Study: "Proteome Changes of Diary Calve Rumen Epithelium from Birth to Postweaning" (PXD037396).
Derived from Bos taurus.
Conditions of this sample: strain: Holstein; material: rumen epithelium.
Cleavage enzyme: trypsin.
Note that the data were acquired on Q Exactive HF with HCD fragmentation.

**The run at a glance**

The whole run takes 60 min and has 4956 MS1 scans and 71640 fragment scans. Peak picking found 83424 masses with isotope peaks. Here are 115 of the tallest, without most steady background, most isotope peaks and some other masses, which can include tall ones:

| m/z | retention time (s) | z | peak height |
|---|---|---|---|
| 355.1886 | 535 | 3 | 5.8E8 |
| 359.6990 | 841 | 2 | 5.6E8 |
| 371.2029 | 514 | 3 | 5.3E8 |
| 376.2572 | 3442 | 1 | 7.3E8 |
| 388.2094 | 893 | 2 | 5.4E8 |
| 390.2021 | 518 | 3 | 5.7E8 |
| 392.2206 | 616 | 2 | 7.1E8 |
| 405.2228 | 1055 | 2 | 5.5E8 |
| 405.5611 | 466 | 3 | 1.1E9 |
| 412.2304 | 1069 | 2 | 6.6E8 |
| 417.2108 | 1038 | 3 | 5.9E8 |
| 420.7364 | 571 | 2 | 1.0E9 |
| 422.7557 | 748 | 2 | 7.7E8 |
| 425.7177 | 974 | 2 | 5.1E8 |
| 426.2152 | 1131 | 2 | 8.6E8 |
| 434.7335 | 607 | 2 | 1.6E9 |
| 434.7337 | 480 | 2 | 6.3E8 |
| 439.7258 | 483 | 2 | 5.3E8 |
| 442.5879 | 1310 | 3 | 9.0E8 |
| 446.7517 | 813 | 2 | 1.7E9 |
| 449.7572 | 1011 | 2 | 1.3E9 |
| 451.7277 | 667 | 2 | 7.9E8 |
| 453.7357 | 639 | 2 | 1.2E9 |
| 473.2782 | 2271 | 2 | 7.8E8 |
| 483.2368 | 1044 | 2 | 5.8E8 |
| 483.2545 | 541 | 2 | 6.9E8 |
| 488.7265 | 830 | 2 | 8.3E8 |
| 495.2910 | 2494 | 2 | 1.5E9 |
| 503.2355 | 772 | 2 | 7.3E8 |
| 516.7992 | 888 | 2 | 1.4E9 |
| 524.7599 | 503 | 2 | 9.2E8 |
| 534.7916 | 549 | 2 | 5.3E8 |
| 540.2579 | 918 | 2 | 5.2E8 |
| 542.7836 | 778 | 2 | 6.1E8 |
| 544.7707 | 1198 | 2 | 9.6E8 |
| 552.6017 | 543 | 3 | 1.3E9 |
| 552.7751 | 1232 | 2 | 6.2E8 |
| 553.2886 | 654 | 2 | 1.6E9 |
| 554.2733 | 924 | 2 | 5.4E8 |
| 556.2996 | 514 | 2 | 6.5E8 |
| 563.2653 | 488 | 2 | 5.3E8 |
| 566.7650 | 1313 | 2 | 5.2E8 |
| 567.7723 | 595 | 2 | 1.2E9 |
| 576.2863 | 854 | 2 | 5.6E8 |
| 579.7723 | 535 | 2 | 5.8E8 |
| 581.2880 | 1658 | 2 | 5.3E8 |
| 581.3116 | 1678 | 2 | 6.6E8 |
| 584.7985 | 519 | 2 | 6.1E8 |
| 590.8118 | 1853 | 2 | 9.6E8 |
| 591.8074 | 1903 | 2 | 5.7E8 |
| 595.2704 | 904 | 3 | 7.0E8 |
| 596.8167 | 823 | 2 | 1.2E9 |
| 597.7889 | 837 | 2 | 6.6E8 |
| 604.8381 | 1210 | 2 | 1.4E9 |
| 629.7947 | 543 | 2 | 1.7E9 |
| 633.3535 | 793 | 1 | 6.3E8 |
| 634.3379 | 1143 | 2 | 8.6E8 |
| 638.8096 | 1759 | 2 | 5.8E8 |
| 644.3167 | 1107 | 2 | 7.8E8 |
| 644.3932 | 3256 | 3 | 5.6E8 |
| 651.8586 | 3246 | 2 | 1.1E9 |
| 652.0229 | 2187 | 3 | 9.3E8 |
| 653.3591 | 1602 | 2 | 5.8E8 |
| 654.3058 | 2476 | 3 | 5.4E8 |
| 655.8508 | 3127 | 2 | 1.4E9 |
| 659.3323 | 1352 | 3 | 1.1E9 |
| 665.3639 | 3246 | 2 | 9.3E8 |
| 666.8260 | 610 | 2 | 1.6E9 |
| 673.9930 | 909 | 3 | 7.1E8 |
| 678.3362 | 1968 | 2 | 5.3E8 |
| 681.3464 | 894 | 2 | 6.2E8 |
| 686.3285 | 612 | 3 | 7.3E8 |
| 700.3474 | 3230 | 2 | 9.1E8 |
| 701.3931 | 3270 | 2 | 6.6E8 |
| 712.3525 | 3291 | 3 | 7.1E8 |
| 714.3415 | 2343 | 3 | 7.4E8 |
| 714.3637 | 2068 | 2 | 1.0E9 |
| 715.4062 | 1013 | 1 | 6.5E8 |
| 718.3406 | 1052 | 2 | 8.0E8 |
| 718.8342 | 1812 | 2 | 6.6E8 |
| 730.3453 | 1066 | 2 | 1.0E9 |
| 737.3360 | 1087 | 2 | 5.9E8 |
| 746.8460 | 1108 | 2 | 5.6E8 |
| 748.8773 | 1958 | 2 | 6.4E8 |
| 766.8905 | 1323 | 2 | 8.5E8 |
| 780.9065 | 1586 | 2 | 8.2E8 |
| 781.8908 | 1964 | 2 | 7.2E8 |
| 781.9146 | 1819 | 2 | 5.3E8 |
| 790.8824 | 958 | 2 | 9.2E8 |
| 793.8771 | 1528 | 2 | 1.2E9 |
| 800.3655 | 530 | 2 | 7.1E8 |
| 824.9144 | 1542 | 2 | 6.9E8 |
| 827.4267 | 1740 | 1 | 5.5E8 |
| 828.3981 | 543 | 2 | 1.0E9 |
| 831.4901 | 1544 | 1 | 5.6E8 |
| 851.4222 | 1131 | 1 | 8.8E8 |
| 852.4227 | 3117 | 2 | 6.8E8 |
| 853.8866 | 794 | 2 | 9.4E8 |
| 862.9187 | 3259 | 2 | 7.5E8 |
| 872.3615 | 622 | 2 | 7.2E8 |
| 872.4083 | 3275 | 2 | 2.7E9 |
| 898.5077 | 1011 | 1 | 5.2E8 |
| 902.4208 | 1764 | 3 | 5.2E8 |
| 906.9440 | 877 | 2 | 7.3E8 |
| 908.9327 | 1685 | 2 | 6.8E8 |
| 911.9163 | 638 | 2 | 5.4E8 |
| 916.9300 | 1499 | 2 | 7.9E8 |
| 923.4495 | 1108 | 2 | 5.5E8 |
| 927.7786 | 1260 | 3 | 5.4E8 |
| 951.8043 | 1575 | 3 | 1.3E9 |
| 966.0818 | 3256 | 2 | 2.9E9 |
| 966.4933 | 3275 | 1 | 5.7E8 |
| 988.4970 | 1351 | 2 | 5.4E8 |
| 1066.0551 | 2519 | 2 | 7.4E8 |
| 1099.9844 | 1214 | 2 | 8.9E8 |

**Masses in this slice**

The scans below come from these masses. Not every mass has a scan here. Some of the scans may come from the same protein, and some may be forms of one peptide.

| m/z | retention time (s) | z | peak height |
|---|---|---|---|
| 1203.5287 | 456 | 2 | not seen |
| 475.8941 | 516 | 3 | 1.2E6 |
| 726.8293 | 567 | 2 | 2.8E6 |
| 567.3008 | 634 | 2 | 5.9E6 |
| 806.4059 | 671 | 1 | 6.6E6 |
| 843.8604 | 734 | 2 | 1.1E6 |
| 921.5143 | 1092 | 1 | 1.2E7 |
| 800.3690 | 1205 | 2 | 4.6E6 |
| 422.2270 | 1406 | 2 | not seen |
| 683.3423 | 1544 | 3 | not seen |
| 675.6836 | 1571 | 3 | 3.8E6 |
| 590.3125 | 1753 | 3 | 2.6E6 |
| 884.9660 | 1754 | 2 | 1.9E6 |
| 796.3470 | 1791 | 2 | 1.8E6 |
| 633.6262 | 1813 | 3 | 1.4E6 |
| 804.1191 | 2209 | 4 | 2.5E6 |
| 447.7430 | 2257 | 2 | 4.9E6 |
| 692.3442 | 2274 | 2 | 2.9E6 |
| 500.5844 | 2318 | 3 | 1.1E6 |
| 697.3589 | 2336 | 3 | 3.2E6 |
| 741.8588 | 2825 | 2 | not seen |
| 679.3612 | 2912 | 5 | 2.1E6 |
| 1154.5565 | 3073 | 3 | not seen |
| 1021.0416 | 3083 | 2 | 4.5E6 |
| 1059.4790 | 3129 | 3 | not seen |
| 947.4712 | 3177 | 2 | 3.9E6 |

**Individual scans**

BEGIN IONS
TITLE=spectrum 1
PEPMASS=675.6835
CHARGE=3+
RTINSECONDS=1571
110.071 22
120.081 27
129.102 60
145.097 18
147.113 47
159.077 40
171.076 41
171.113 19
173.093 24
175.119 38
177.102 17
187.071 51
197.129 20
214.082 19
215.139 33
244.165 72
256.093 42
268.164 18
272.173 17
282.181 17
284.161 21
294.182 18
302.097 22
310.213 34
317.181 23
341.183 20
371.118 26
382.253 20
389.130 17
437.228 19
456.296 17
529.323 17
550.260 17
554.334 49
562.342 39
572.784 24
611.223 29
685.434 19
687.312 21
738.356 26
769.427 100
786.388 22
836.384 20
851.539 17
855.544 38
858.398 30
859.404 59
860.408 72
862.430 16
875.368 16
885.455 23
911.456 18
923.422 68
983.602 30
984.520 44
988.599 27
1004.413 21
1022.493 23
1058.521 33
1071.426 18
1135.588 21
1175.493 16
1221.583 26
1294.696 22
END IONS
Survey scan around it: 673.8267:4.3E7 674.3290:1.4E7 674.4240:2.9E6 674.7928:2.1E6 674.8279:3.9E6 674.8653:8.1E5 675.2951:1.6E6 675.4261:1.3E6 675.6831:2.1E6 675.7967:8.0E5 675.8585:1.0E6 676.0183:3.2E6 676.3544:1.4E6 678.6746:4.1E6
Top candidate: GEDSVPDTVHHVVVPVNPK
Posterior probability: 0.99
From: ATP-dependent RNA helicase DDX1 (DDX1, Q0IIK5)
Peak labels:
ion	m/z
H immonium	110.071
y1-H2O	129.102
y1	147.113
a2	159.077
b2	187.071
y2	244.165
int. SVP	284.161
b3	302.097
y3-NH3	341.183
b4-H2O	371.118
b4	389.130
int. PDTVH	550.260
y5	554.334
y14²⁺	769.427
y8	851.539
y18²⁺	984.520
y9	988.599

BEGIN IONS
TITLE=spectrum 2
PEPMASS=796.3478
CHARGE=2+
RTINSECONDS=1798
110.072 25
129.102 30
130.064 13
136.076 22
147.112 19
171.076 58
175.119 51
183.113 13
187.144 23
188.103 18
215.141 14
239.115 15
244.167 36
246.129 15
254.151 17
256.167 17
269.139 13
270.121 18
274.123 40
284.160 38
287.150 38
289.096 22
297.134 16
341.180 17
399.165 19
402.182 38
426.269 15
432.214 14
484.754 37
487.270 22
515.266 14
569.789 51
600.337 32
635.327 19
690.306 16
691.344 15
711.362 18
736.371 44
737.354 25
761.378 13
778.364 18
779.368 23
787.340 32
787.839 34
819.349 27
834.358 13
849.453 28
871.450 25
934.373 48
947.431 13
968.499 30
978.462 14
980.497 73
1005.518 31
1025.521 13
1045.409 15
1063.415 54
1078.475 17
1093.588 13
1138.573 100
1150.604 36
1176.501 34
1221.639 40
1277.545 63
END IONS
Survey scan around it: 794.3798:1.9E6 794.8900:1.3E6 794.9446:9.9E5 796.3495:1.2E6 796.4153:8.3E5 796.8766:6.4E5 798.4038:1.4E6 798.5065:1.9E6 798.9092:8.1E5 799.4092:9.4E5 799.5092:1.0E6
Top candidate: QWTLEDEEEQER
Posterior probability: 0.99
From: Ladinin 1 (LAD1, A0A3S5ZP82)
Peak labels:
ion	m/z
y1	175.119
a2	287.150
b2-H2O	297.134
b3-NH3	399.165
y5	690.306
parent-H2O²⁺	787.340
parent-NH3²⁺	787.839
y6	819.349
y7	934.373
y8-H2O	1045.409
y8	1063.415
y9	1176.501
y10	1277.545

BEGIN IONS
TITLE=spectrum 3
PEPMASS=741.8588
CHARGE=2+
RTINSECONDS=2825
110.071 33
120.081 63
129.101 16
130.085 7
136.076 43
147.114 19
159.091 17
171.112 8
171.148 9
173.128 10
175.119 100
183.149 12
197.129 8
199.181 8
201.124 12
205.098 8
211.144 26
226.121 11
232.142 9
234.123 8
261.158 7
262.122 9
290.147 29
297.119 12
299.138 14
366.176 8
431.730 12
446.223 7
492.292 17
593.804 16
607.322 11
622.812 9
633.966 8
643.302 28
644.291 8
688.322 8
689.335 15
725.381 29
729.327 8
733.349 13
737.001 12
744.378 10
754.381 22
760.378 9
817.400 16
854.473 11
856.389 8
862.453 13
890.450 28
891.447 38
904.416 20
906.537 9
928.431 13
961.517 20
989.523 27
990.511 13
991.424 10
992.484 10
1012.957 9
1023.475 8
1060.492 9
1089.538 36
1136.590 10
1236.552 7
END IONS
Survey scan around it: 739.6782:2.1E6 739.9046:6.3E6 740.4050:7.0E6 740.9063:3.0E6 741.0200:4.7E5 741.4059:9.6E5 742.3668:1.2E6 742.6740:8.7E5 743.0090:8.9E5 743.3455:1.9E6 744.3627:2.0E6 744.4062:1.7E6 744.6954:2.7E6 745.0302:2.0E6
Top candidate: [-17.0265]-QQGPPTHFDFLGR
Posterior probability: 0.99
From: Protein phosphatase 1 regulatory subunit 13 like (PPP1R13L, F6RNH4)
Peak labels:
ion	m/z
H immonium	110.071
F immonium	120.081
y1	175.119
y2	232.142
b3	297.119
y7²⁺	446.223
y4	492.292
y10²⁺	593.804
y5	607.322
b7	729.327
parent-NH3²⁺	733.349
y6	754.381
y7	891.447
b9	991.424
y8	992.484
y9	1089.538

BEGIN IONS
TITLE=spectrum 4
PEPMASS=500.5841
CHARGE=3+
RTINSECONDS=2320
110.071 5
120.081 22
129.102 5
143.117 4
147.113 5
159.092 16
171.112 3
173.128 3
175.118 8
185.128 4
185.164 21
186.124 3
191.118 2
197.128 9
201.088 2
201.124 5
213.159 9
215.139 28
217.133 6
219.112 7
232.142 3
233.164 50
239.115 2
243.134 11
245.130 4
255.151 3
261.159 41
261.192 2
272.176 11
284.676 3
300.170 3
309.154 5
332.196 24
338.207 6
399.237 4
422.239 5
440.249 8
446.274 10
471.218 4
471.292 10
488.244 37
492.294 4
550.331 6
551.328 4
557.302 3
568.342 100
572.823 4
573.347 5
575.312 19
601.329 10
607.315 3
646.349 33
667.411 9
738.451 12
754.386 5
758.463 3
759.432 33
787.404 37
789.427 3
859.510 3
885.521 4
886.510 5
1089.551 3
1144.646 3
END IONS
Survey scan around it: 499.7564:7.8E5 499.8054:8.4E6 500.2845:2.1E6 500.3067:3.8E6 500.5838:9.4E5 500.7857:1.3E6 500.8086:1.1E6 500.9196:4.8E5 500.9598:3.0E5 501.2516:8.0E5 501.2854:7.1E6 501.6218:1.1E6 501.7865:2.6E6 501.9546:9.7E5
Against scan 3, this peptide measures about 17.03 Da heavier. Recurring here: scan 3's y1, y2, y4, y5, y6 and y9.
Top candidate: QQGPPTHFDFLGR
Posterior probability: 0.90
From: Protein phosphatase 1 regulatory subunit 13 like (PPP1R13L, F6RNH4)
Peak labels:
ion	m/z
H immonium	110.071
F immonium	120.081
y1	175.118
y2	232.142
b2-H2O	239.115
y8-NH3²⁺	488.244
y4	492.294
y5	607.315
y6	754.386
y9	1089.551
Likely co-fragmented peptide: LFAVPPNLK (2+, m/z 499.80): y1 147.113, b2 261.159, b3 332.196, y4 471.292, y5 568.342, y6 667.411, y7 738.451, y8 885.521

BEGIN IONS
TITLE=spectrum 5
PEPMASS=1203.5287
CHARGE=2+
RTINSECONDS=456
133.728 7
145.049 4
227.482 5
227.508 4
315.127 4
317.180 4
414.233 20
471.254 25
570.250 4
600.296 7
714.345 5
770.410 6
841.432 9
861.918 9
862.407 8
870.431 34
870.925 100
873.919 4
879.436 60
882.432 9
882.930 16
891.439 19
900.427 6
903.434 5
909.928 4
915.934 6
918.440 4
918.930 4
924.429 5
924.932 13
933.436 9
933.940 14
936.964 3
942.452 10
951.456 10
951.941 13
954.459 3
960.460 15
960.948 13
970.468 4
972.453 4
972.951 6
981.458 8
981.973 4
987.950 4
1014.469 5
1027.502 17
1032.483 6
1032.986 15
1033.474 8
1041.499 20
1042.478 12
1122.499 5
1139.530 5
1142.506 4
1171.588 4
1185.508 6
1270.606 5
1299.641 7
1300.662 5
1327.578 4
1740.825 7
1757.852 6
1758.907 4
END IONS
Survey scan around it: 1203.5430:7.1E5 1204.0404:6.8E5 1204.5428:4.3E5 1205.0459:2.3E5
Top candidate: TAGQLEGC[+57.0215]PGADSEASC[+57.0215]LPAEAGR via the M+2 peak
Posterior probability: 0.50
From: Ubiquitin carboxyl-terminal hydrolase 10 (USP10, A5PJS6), if the peptide is right
Peak labels:
ion	m/z
b5	471.254
b6	600.296
y9-H2O	942.452
y9	960.460
y10-NH3	1014.469
b11	1042.478
y11-H2O	1142.506

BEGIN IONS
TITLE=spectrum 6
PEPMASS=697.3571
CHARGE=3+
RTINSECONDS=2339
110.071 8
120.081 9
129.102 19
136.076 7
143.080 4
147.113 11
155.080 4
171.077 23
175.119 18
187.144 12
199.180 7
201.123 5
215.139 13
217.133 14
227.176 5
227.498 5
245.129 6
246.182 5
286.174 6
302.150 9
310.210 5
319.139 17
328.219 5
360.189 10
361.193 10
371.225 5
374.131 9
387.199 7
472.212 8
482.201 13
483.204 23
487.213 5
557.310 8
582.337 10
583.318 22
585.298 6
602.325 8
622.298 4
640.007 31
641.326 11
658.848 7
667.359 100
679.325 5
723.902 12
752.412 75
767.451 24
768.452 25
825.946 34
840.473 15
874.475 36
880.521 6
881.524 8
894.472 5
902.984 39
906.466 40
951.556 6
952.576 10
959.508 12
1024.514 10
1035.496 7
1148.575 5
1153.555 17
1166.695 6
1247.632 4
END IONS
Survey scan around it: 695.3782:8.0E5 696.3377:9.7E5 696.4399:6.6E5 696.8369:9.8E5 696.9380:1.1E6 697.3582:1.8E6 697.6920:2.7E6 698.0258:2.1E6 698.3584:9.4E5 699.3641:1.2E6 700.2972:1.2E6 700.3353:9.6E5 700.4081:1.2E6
Top candidate: GDP[+15.9949]GPFGIP[+15.9949]SHRPPMLNLR
Posterior probability: 0.65
From: Collagen type IV alpha 6 chain (COL4A6, F1MJY9), if the peptide is right
Peak labels:
ion	m/z
H immonium	110.071
F immonium	120.081
int. P[+15.9949]G-CO	143.080
int. GP	155.080
int. P[+15.9949]G	171.077
y1	175.119
int. PF-CO	217.133
int. PF	245.129
int. GPF	302.150
int. P[+15.9949]GPFGI	585.298
y10-NH3²⁺	602.325
y17³⁺	640.007
y11-NH3²⁺	658.848
y11²⁺	667.359
y12²⁺	723.902
y13²⁺	752.412
y14²⁺	825.946
y7	840.473
y15²⁺	874.475
y16-NH3²⁺	894.472
y16²⁺	902.984
y17²⁺	959.508

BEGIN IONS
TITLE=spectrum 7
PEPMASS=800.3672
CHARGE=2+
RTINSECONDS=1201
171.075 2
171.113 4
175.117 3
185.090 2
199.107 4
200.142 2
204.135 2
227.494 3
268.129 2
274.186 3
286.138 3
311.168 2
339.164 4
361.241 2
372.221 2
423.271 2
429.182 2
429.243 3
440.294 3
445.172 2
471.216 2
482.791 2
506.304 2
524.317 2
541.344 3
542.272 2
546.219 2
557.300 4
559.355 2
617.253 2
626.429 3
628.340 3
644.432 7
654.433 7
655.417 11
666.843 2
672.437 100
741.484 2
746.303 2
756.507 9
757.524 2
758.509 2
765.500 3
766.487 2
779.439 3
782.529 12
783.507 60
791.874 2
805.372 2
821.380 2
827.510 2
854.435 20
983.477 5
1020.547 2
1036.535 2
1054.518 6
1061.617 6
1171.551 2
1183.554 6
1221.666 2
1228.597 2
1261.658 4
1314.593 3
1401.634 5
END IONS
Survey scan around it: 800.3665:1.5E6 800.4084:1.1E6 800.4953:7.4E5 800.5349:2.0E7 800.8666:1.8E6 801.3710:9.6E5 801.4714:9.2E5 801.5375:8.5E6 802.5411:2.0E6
Top candidate: TPSMEAEPEAPSPTR
Posterior probability: 0.99
From: Ladinin 1 (LAD1, A0A3S5ZP82)
Peak labels:
ion	m/z
a2	171.113
y1	175.117
b2	199.107
b3-H2O	268.129
b3	286.138
int. PSME	445.172
b5	546.219
y5	557.300
b6	617.253
y6	628.340
b7	746.303
y8	854.435
y9	983.477
y10	1054.518
y11	1183.554
y12	1314.593
y13	1401.634

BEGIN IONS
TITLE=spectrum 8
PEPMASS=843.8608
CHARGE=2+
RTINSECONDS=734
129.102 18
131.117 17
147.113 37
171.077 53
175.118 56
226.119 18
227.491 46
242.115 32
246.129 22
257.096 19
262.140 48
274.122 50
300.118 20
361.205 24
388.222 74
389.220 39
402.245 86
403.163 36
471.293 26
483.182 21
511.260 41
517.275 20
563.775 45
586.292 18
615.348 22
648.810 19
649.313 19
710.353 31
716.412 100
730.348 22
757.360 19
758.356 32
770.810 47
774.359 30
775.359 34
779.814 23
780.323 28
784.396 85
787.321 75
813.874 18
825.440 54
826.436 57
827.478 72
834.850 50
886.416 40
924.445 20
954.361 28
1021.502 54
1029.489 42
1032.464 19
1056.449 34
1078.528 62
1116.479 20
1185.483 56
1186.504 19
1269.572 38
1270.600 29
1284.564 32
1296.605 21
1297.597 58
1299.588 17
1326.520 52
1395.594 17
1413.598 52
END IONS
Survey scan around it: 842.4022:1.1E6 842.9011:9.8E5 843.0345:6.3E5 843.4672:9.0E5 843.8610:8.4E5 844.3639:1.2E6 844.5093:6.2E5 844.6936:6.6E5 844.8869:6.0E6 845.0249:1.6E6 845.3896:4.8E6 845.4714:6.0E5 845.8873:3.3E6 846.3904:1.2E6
Top candidate: LC[+57.0215]EVEEGDKEDVDK with a sodium ion in place of a proton (+21.982 Da) (unlocalised)
Posterior probability: 0.90
From: Aldehyde dehydrogenase 1A1 (ALDH1A1, P48644)
Peak labels:
ion	m/z
y1-H2O	129.102
y1	147.113
a2	246.129
y2	262.140
b2	274.122
y3	361.205
b3	403.163
b13²⁺	770.810
y13²⁺	787.321
parent-H2O²⁺	834.850
b8	954.361
y9	1056.449
y10	1185.483
y11	1284.564
b11	1326.520
y12-H2O	1395.594
y12	1413.598

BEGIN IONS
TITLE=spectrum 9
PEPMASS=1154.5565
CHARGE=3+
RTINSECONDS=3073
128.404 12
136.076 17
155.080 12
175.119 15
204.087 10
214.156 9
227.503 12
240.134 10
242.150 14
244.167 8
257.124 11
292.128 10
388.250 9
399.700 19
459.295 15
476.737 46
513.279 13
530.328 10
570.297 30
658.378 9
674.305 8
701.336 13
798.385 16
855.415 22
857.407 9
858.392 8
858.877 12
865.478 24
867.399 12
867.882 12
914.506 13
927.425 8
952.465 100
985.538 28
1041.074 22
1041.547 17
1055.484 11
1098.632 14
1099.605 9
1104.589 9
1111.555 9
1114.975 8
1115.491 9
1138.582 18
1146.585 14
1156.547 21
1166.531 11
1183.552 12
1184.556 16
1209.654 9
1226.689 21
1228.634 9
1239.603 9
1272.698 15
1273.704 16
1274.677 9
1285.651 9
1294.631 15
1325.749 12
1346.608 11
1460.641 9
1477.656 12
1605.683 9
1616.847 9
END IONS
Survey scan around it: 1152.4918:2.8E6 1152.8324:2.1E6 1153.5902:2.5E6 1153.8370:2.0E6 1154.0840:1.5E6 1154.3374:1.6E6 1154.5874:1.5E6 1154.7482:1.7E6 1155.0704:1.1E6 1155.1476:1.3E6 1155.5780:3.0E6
Top candidate: [-17.0265]-QLQEQHYQQYM[+15.9949]QQLYQVQLAQQQAALQK
Posterior probability: 0.90
From: Golgi resident protein GCP60 (ACBD3, F1MRE5)
Peak labels:
ion	m/z
Y immonium	136.076
y3	388.250
y4	459.295
y5	530.328
y6	658.378
y15²⁺	865.478
y8	914.506
y9	985.538
y10	1098.632
b9	1166.531
y11-NH3	1209.654
y11	1226.689
y12	1325.749
y14	1616.847

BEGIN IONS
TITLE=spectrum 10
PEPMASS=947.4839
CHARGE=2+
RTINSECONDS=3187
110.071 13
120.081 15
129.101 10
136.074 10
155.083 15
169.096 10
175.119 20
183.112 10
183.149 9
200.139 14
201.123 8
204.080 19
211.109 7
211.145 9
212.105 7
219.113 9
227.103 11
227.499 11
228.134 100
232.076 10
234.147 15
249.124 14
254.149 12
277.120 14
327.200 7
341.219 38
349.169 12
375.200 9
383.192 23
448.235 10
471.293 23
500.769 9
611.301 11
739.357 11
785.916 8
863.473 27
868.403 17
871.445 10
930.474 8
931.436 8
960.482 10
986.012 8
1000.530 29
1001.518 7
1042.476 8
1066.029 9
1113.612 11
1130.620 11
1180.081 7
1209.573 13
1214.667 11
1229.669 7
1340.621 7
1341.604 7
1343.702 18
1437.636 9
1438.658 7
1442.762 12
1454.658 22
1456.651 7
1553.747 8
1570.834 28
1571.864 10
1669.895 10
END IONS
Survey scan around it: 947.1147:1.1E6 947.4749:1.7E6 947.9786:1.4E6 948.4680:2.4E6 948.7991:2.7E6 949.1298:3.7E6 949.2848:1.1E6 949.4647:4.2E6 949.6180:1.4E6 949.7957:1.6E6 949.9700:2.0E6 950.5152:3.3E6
Top candidate: LNLVNMNNIEQYVDSK
Posterior probability: 0.90
From: Fibroleukin (FGL2, Q29RY7)
Peak labels:
ion	m/z
y1-H2O	129.101
Y immonium	136.074
a2	200.139
b2-NH3	211.109
b2	228.134
y2	234.147
int. NLV	327.200
b3	341.219
y3	349.169
y4	448.235
y5	611.301
y6	739.357
y7	868.403
y10	1209.573
y11	1340.621
y12-NH3	1437.636
y12	1454.658
y13	1553.747

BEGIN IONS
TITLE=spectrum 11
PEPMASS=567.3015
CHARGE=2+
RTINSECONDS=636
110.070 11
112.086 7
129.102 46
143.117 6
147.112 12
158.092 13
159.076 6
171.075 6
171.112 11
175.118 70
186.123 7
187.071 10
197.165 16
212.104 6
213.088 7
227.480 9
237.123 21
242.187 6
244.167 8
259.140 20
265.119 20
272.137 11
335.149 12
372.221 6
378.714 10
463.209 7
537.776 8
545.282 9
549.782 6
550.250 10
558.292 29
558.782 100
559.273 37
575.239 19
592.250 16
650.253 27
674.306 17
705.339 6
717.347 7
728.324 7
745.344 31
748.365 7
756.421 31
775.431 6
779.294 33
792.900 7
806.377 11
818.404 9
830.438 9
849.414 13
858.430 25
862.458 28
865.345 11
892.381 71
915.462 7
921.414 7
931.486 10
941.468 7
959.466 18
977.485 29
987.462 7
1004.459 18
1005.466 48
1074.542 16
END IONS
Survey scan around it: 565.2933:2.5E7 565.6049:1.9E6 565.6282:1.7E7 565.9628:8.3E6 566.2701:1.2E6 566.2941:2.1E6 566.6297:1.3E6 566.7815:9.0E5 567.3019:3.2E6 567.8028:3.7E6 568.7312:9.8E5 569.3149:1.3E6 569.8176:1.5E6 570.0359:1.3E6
Top candidate: RDSSEVALTR
Posterior probability: 0.99
From: Ladinin 1 (LAD1, A0A3S5ZP82)
Peak labels:
ion	m/z
R-NH3 immonium	112.086
y1-NH3	158.092
y1	175.118
y2-NH3	259.140
b2	272.137
y3-NH3	372.221
parent-H2O²⁺	558.292
parent-NH3²⁺	558.782
b5	575.239
b6	674.306
a7	717.347
b7-NH3	728.324
b7	745.344
y7	775.431
a8	830.438
b8	858.430
y8	862.458
a9	931.486
b9-H2O	941.468
b9	959.466
y9	977.485
Likely co-fragmented peptide: KLLEGEEC[+57.0215]R (2+, m/z 567.28): b2 242.187, y2 335.149, y5 650.253, y6 779.294, y7 892.381, y8 1005.466

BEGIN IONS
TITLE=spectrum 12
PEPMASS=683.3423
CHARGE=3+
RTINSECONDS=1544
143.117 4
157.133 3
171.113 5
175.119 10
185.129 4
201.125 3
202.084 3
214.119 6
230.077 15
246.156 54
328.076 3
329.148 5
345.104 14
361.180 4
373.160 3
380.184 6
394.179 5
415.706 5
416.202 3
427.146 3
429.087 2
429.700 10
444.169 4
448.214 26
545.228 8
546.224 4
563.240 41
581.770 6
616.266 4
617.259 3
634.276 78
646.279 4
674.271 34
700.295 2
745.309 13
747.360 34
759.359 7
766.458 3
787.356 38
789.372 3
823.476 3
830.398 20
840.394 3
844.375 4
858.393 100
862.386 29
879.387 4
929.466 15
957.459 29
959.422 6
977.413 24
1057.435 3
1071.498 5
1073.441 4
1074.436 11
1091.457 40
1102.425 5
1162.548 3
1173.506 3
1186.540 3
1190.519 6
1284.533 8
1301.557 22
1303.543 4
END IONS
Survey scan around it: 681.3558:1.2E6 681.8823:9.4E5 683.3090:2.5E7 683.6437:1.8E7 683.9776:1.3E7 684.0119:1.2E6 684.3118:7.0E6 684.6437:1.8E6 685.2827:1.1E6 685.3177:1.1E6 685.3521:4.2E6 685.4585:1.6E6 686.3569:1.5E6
Top candidate: not identified

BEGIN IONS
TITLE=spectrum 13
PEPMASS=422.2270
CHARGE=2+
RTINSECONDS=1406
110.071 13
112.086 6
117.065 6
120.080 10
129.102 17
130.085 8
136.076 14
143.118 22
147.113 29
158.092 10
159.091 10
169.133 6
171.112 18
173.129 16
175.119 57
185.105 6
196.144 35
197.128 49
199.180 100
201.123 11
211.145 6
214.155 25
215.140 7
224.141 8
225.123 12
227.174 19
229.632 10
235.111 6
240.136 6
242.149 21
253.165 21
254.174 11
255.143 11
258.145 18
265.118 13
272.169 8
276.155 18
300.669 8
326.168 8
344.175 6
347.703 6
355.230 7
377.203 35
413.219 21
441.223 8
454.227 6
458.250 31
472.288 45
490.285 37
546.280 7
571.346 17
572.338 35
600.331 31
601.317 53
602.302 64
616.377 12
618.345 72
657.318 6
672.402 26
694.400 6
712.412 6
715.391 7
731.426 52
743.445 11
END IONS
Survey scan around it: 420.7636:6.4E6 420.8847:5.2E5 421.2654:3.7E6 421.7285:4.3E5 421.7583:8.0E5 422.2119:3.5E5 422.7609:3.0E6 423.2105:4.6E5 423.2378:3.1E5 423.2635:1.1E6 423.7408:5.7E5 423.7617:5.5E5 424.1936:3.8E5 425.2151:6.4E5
Top candidate: QIGSPWR
Posterior probability: 0.65
Other contenders: QLGSPWR, probability 0.25
From: Aldehyde dehydrogenase 1A1 (ALDH1A1, P48644) (or a close relative)
Peak labels for the first candidate:
ion	m/z
R-NH3 immonium	112.086
y1-NH3	158.092
W immonium	159.091
y1	175.119
a2	214.155
b2-H2O	224.141
b2-NH3	225.123
int. IGS-H2O	240.136
b2	242.149
int. IGS	258.145
y2-NH3	344.175
parent-H2O²⁺	413.219
y3-NH3	441.223
y3	458.250
y5	602.302
y6	715.391

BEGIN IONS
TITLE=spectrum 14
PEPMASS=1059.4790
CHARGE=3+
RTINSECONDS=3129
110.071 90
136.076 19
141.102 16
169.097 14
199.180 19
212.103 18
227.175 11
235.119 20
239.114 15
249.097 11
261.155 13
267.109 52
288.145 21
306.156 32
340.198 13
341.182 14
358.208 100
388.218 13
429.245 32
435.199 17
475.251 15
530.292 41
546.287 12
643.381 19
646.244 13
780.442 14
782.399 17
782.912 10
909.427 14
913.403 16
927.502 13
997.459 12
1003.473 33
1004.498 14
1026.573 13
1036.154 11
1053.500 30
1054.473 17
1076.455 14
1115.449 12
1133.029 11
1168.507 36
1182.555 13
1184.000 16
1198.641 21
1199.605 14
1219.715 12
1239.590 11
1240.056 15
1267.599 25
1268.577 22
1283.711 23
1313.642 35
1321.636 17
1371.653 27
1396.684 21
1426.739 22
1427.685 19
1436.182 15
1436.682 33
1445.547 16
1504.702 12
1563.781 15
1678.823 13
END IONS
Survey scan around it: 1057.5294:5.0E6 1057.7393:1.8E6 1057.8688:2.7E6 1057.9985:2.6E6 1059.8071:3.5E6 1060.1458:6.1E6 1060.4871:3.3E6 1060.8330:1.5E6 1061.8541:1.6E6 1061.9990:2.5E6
Top candidate: APHETYDVYC[+57.0215]YVDHLDGDVFHITAPNK
Posterior probability: 0.99
From: Versican core protein (VCAN, P81282)
Peak labels:
ion	m/z
H immonium	110.071
Y immonium	136.076
a2	141.102
b2	169.097
int. PN	212.103
int. PH	235.119
int. HE-CO	239.114
int. HE-H2O	249.097
y2	261.155
int. HE	267.109
b3-H2O	288.145
b3	306.156
y3-H2O	340.198
y3-NH3	341.182
y3	358.208
y4	429.245
b4	435.199
y5	530.292
y6	643.381
y7	780.442
y14²⁺	782.399
b8	913.403
y8	927.502
y9	1026.573
parent-H2O³⁺	1053.500
b9	1076.455
y11	1198.641
y21²⁺	1239.590
y12	1313.642
y13	1426.739
y25²⁺	1504.702
y14	1563.781
y15	1678.823

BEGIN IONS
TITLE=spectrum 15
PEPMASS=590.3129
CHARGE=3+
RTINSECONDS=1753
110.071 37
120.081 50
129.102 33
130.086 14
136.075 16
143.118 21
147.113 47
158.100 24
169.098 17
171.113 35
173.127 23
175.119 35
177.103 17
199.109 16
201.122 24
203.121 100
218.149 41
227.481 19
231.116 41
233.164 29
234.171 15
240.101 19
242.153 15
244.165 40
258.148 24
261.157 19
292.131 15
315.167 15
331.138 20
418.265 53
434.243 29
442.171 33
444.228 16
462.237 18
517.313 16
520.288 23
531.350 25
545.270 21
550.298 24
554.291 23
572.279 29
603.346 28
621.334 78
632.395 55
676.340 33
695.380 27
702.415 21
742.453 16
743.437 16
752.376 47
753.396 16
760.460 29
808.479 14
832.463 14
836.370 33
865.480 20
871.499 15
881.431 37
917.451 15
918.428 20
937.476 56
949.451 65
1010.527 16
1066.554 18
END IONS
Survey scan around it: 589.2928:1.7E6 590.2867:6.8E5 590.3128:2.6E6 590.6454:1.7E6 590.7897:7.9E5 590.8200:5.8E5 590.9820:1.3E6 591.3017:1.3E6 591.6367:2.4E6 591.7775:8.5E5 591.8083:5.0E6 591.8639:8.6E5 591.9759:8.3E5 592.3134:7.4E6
Top candidate: VAIHEAMEQQTISIAK
Posterior probability: 0.99
From: DNA replication licensing factor MCM5 (MCM5, Q0V8B7)
Peak labels:
ion	m/z
H immonium	110.071
y1-H2O	129.102
y1-NH3	130.086
a2	143.118
y1	147.113
b2	171.113
y2-NH3	201.122
y2	218.149
y4	418.265
y5	531.350
b5	550.298
b6	621.334
y6	632.395
b12²⁺	676.340
y7-H2O	742.453
y7-NH3	743.437
b7	752.376
y7	760.460

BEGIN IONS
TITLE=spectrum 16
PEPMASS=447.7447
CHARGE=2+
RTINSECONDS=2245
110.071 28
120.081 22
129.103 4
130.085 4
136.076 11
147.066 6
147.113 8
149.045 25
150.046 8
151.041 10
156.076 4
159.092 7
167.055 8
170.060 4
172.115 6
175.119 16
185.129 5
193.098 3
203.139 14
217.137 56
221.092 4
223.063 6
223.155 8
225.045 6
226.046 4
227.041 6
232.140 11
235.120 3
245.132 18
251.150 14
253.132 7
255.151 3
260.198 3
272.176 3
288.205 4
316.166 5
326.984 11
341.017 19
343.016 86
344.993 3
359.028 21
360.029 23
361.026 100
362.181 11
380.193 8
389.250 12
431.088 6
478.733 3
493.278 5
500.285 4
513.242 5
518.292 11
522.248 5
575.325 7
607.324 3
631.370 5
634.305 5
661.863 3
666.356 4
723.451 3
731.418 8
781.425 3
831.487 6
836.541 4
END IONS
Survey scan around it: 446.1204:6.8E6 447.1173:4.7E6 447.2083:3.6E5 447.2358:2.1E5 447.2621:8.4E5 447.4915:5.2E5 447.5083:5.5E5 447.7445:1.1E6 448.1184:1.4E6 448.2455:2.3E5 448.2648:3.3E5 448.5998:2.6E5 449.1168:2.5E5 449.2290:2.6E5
Top candidate: YGVWTIR
Posterior probability: 0.90
From: Complement component 5 (C5, A0A0F6QMJ3)
Peak labels:
ion	m/z
Y immonium	136.076
W immonium	159.092
y1	175.119
a2	193.098
b2	221.092
y2	288.205
y3	389.250
y4	575.325
y6	731.418

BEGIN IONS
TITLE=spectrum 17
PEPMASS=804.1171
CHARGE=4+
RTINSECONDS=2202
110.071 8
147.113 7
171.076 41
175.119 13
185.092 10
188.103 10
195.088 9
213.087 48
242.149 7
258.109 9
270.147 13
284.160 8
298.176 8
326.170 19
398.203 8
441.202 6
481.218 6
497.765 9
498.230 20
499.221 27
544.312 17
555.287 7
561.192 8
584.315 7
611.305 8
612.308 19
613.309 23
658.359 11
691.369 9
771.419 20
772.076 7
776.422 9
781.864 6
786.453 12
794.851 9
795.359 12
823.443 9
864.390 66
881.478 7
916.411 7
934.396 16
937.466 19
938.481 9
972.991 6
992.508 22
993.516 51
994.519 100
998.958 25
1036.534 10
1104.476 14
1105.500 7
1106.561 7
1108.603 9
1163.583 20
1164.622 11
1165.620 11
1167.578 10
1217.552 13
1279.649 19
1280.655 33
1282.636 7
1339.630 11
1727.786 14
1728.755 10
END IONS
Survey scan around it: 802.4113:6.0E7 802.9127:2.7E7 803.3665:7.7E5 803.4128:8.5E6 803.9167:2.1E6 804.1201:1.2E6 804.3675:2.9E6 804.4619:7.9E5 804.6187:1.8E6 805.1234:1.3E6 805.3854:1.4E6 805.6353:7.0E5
Top candidate: GHP[+15.9949]GSP[+15.9949]GPAGSP[+15.9949]GLP[+15.9949]GVP[+15.9949]GSMGDMVNYDEIKR
Posterior probability: 0.25
From: Collagen alpha-1(XVI) chain (COL16A1, A0AAA9TRJ7), if the peptide is right
Peak labels:
ion	m/z
H immonium	110.071
y1	175.119
b2	195.088
int. P[+15.9949]GS	258.109
int. P[+15.9949]GV	270.147
int. P[+15.9949]GL	284.160
y6	823.443
y15²⁺	864.390
b11	934.396
y7	937.466
y18²⁺	998.958
y8	1036.534
b13	1104.476
y9	1167.578
b14	1217.552
y11	1339.630
y15	1727.786

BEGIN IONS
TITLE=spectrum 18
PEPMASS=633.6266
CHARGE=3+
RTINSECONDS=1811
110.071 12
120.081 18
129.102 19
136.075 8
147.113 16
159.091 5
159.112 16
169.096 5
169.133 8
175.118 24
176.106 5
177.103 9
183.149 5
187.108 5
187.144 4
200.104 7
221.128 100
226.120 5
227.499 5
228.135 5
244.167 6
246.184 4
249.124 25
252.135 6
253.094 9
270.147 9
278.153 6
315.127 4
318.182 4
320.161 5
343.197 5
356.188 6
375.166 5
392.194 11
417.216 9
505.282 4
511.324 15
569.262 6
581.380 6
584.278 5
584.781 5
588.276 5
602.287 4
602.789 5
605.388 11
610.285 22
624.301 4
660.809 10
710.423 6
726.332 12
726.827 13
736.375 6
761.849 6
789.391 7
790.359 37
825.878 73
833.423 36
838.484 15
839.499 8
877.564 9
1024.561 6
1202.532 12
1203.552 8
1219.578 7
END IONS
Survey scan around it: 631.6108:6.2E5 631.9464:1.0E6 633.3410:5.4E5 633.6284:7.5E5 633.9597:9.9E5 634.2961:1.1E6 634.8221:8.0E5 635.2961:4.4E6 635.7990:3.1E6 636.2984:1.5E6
Top candidate: TFAGAMTPQEEEEFRR
Posterior probability: 0.99
From: DNA replication licensing factor MCM5 (MCM5, Q0V8B7)
Peak labels:
ion	m/z
F immonium	120.081
y1	175.118
int. AGA	200.104
a2	221.128
int. PQ	226.120
b2	249.124
b3	320.161
y9²⁺	610.285
y10²⁺	660.809
y11²⁺	726.332
y11²⁺ isotope	726.827
y5	736.375
y12²⁺	761.849
y13²⁺	790.359
y14²⁺	825.878
y9-NH3	1202.532
y9	1219.578

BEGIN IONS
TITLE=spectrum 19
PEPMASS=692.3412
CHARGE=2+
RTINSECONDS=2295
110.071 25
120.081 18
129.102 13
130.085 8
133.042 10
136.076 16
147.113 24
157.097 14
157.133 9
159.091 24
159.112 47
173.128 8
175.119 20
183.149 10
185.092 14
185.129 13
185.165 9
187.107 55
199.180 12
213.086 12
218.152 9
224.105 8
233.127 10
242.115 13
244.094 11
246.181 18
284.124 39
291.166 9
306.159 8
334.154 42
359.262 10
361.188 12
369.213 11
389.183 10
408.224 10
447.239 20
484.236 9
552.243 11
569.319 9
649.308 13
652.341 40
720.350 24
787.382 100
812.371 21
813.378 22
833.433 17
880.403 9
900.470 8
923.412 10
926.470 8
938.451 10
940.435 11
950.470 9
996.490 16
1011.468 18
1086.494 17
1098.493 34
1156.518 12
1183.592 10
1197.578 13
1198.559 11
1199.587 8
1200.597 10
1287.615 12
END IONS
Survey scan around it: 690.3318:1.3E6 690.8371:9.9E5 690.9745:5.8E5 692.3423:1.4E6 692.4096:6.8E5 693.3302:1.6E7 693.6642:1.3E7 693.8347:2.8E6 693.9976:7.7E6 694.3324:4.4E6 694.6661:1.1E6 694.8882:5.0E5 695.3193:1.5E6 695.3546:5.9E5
Top candidate: SVVSAQC[+57.0215]PFGGFK
Posterior probability: 0.99
From: Aldehyde dehydrogenase 1A1 (ALDH1A1, P48644)
Peak labels:
ion	m/z
F immonium	120.081
y1-H2O	129.102
y1-NH3	130.085
C(cam) immonium	133.042
y1	147.113
a2	159.112
b2	187.107
y4	408.224
y6	652.341
y7	812.371
y7 isotope	813.378
y8-NH3	923.412
y8	940.435
y9	1011.468
y10	1098.493
y11	1197.578

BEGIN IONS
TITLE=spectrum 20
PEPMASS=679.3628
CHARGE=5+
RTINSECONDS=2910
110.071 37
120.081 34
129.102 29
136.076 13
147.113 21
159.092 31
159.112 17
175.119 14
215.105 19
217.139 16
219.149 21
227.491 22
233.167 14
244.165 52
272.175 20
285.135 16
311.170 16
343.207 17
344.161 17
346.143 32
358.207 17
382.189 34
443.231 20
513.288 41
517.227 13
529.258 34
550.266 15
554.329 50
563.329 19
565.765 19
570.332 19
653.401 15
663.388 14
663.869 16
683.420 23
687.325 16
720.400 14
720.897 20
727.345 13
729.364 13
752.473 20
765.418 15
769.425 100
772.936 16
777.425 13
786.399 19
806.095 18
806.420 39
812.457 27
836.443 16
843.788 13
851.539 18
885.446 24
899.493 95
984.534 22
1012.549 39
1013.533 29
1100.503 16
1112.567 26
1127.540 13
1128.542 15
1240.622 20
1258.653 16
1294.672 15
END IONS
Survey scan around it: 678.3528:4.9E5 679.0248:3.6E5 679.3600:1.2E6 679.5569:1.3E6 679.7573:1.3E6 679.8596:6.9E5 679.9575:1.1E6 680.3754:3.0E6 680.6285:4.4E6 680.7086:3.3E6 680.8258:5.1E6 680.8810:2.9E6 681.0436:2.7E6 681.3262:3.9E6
Relative to scan 1, this peptide measures about 1367.75 Da heavier. Shared peaks include scan 1's y1, y2, y5, y8 and y14²⁺.
Top candidate: IMHFPTWVDLKGEDSVPDTVHHVVVPVNPK
Posterior probability: 0.90
From: ATP-dependent RNA helicase DDX1 (DDX1, Q0IIK5)
Peak labels:
ion	m/z
H immonium	110.071
F immonium	120.081
y1-H2O	129.102
y1	147.113
W immonium	159.092
a2	217.139
y2	244.165
int. PVN	311.170
y3	358.207
b3	382.189
y14³⁺	513.288
b4	529.258
int. PDTVH	550.266
y5	554.329
y10²⁺	563.329
y6	653.401
y12²⁺	663.388
int. PDTVHH	687.325
y13²⁺	720.897
y7	752.473
y14²⁺	769.425
y8	851.539
b9	1127.540
b9 isotope	1128.542
b10	1240.622

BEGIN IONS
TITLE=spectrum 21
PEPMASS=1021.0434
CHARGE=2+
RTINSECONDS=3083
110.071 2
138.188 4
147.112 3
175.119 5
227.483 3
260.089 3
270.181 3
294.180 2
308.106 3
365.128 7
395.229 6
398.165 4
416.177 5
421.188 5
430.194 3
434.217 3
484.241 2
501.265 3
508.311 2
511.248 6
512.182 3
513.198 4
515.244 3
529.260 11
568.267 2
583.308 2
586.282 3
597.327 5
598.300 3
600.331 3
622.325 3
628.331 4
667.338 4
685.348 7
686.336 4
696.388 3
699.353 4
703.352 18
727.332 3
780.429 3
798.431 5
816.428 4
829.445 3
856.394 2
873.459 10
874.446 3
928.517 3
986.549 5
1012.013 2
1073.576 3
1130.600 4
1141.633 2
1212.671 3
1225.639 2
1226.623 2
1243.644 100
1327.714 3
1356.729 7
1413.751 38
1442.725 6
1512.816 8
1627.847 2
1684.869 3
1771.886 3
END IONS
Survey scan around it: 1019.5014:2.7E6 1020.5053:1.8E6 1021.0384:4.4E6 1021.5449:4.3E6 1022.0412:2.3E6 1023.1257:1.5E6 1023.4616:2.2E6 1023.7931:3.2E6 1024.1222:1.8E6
Top candidate: VGISGDVGLP[+15.9949]GSLGLP[+15.9949]GVAGMR
Posterior probability: 0.75
From: Collagen type IV alpha 6 chain (COL4A6, F1MJY9), if the peptide is right
Peak labels:
ion	m/z
y1	175.119
int. SGD	260.089
b3	270.181
y4	434.217
a6	501.265
b6-H2O	511.248
b6	529.260
a7	600.331
y13²⁺	622.325
b7	628.331
b8-H2O	667.338
b8	685.348
y7-NH3	686.336
y7	703.352
b9-H2O	780.429
b9	798.431
y8	816.428
y9	873.459
y10	986.549
y11	1073.576
y12	1130.600
b14	1225.639
y13-NH3	1226.623
y13	1243.644
y14	1356.729
y15	1413.751
y16	1512.816
y17	1627.847
y18	1684.869
y19	1771.886

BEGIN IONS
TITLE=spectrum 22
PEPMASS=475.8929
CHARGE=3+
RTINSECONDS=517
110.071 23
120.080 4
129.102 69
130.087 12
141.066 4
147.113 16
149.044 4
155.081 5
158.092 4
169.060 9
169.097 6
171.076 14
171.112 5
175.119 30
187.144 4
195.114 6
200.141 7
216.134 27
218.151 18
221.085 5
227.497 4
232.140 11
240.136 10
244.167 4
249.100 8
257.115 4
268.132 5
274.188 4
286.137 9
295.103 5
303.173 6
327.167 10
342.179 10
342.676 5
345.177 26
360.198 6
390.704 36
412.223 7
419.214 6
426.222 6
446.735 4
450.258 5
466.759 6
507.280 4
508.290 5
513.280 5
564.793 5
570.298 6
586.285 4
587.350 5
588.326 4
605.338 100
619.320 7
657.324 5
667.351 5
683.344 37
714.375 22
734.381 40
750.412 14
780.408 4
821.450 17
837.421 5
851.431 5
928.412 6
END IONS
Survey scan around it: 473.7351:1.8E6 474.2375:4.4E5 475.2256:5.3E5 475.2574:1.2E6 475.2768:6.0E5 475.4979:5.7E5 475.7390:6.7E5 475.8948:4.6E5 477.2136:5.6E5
Top candidate: SGSMGPAGPPGPAGER via the M+1 peak
Posterior probability: 0.80
From: Collagen alpha-1(XVI) chain (COL16A1, A0AAA9TRJ7), if the peptide is right
Peak labels:
ion	m/z
y1-NH3	158.092
y1	175.119
y7²⁺	342.179
y8²⁺	390.704
y9²⁺	419.214
y6	586.285
y7	683.344
y8	780.408
y9	837.421

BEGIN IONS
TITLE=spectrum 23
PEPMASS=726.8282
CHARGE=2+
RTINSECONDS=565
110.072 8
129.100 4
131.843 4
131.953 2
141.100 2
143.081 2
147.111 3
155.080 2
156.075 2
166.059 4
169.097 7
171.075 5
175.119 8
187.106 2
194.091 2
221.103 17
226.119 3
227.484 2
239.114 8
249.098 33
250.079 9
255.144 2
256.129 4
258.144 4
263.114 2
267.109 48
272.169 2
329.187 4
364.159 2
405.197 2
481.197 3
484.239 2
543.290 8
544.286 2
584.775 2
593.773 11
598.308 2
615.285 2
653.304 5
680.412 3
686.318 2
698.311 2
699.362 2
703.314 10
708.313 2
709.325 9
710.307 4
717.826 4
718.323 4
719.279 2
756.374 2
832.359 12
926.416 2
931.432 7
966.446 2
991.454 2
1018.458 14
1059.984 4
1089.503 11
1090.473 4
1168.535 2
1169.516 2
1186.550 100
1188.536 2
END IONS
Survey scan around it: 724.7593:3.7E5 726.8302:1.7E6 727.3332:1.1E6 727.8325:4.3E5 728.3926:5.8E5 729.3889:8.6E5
Top candidate: EHPASVEC[+57.0215]PSSPR
Posterior probability: 0.99
From: Ladinin 1 (LAD1, A0A3S5ZP82)
Peak labels:
ion	m/z
H immonium	110.072
int. PA	169.097
y1	175.119
int. SV	187.106
a2	239.114
b2-H2O	249.098
y2-NH3	255.144
int. PAS	256.129
int. ASV	258.144
b2	267.109
y2	272.169
b3	364.159
int. PASVE	484.239
y5	543.290
y11-H2O²⁺	584.775
y11²⁺	593.773
y12-H2O²⁺	653.304
y6	703.314
parent-H2O²⁺	717.826
parent-NH3²⁺	718.323
y7	832.359
y8	931.432
y9	1018.458
y10	1089.503
y11-H2O	1168.535
y11-NH3	1169.516
y11	1186.550

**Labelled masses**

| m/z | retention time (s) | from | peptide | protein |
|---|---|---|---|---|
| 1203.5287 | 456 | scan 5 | TAGQLEGC[+57.0215]PGADSEASC[+57.0215]LPAEAGR via the M+2 peak (uncertain) | USP10, if the peptide is right |
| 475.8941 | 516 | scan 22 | SGSMGPAGPPGPAGER via the M+1 peak (uncertain) | COL16A1, if the peptide is right |
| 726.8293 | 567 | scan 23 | EHPASVEC[+57.0215]PSSPR | LAD1 |
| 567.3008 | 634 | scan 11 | RDSSEVALTR | LAD1 |
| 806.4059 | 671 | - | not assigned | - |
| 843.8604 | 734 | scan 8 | LC[+57.0215]EVEEGDKEDVDK with a sodium ion in place of a proton (+21.982 Da) (unlocalised) | ALDH1A1 |
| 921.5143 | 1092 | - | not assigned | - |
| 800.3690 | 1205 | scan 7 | TPSMEAEPEAPSPTR | LAD1 |
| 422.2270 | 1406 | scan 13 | QIGSPWR (I or L uncertain) | ALDH1A1 (or a close relative) |
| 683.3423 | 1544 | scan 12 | not assigned | - |
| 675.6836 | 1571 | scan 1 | GEDSVPDTVHHVVVPVNPK | DDX1 |
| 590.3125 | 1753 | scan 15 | VAIHEAMEQQTISIAK | MCM5 |
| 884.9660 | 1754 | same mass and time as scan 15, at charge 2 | VAIHEAMEQQTISIAK | MCM5 |
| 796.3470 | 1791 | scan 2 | QWTLEDEEEQER | LAD1 |
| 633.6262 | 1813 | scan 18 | TFAGAMTPQEEEEFRR | MCM5 |
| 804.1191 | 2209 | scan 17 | GHP[+15.9949]GSP[+15.9949]GPAGSP[+15.9949]GLP[+15.9949]GVP[+15.9949]GSMGDMVNYDEIKR (only a guess) | COL16A1, if the peptide is right |
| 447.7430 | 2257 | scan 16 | YGVWTIR | Complement component 5 (A0A0F6QMJ3) |
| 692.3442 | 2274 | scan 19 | SVVSAQC[+57.0215]PFGGFK | ALDH1A1 |
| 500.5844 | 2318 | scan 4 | QQGPPTHFDFLGR | PPP1R13L |
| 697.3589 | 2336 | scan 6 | GDP[+15.9949]GPFGIP[+15.9949]SHRPPMLNLR (uncertain) | COL4A6, if the peptide is right |
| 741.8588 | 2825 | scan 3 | [-17.0265]-QQGPPTHFDFLGR | PPP1R13L |
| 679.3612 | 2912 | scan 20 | IMHFPTWVDLKGEDSVPDTVHHVVVPVNPK | DDX1 |
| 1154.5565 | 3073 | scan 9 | [-17.0265]-QLQEQHYQQYM[+15.9949]QQLYQVQLAQQQAALQK | ACBD3 |
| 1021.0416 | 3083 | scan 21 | VGISGDVGLP[+15.9949]GSLGLP[+15.9949]GVAGMR (uncertain) | COL4A6, if the peptide is right |
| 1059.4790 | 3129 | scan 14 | APHETYDVYC[+57.0215]YVDHLDGDVFHITAPNK | VCAN |
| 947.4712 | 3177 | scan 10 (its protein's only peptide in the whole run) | LNLVNMNNIEQYVDSK | FGL2 (rests on one peptide) |

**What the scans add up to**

- Scans 1 and 20: 2 peptides of ATP-dependent RNA helicase DDX1 (DDX1, Q0IIK5). These scans cover residues 422-451 of its 740 residues.
- Scans 2, 7, 11 and 23: 4 peptides of Ladinin 1 (LAD1, A0A3S5ZP82). These scans cover residues 17-28, 235-247, 283-297 and 322-331 of its 668 residues.
- Scans 8, 13 and 19: 3 peptides of Aldehyde dehydrogenase 1A1 (ALDH1A1, P48644). These scans cover residues 49-62, 72-78 and 458-470 of its 501 residues. 1 of the peptides could also come from a close relative.
- Scans 15 and 18: 2 peptides of DNA replication licensing factor MCM5 (MCM5, Q0V8B7). These scans cover residues 309-324 and 456-471 of its 734 residues.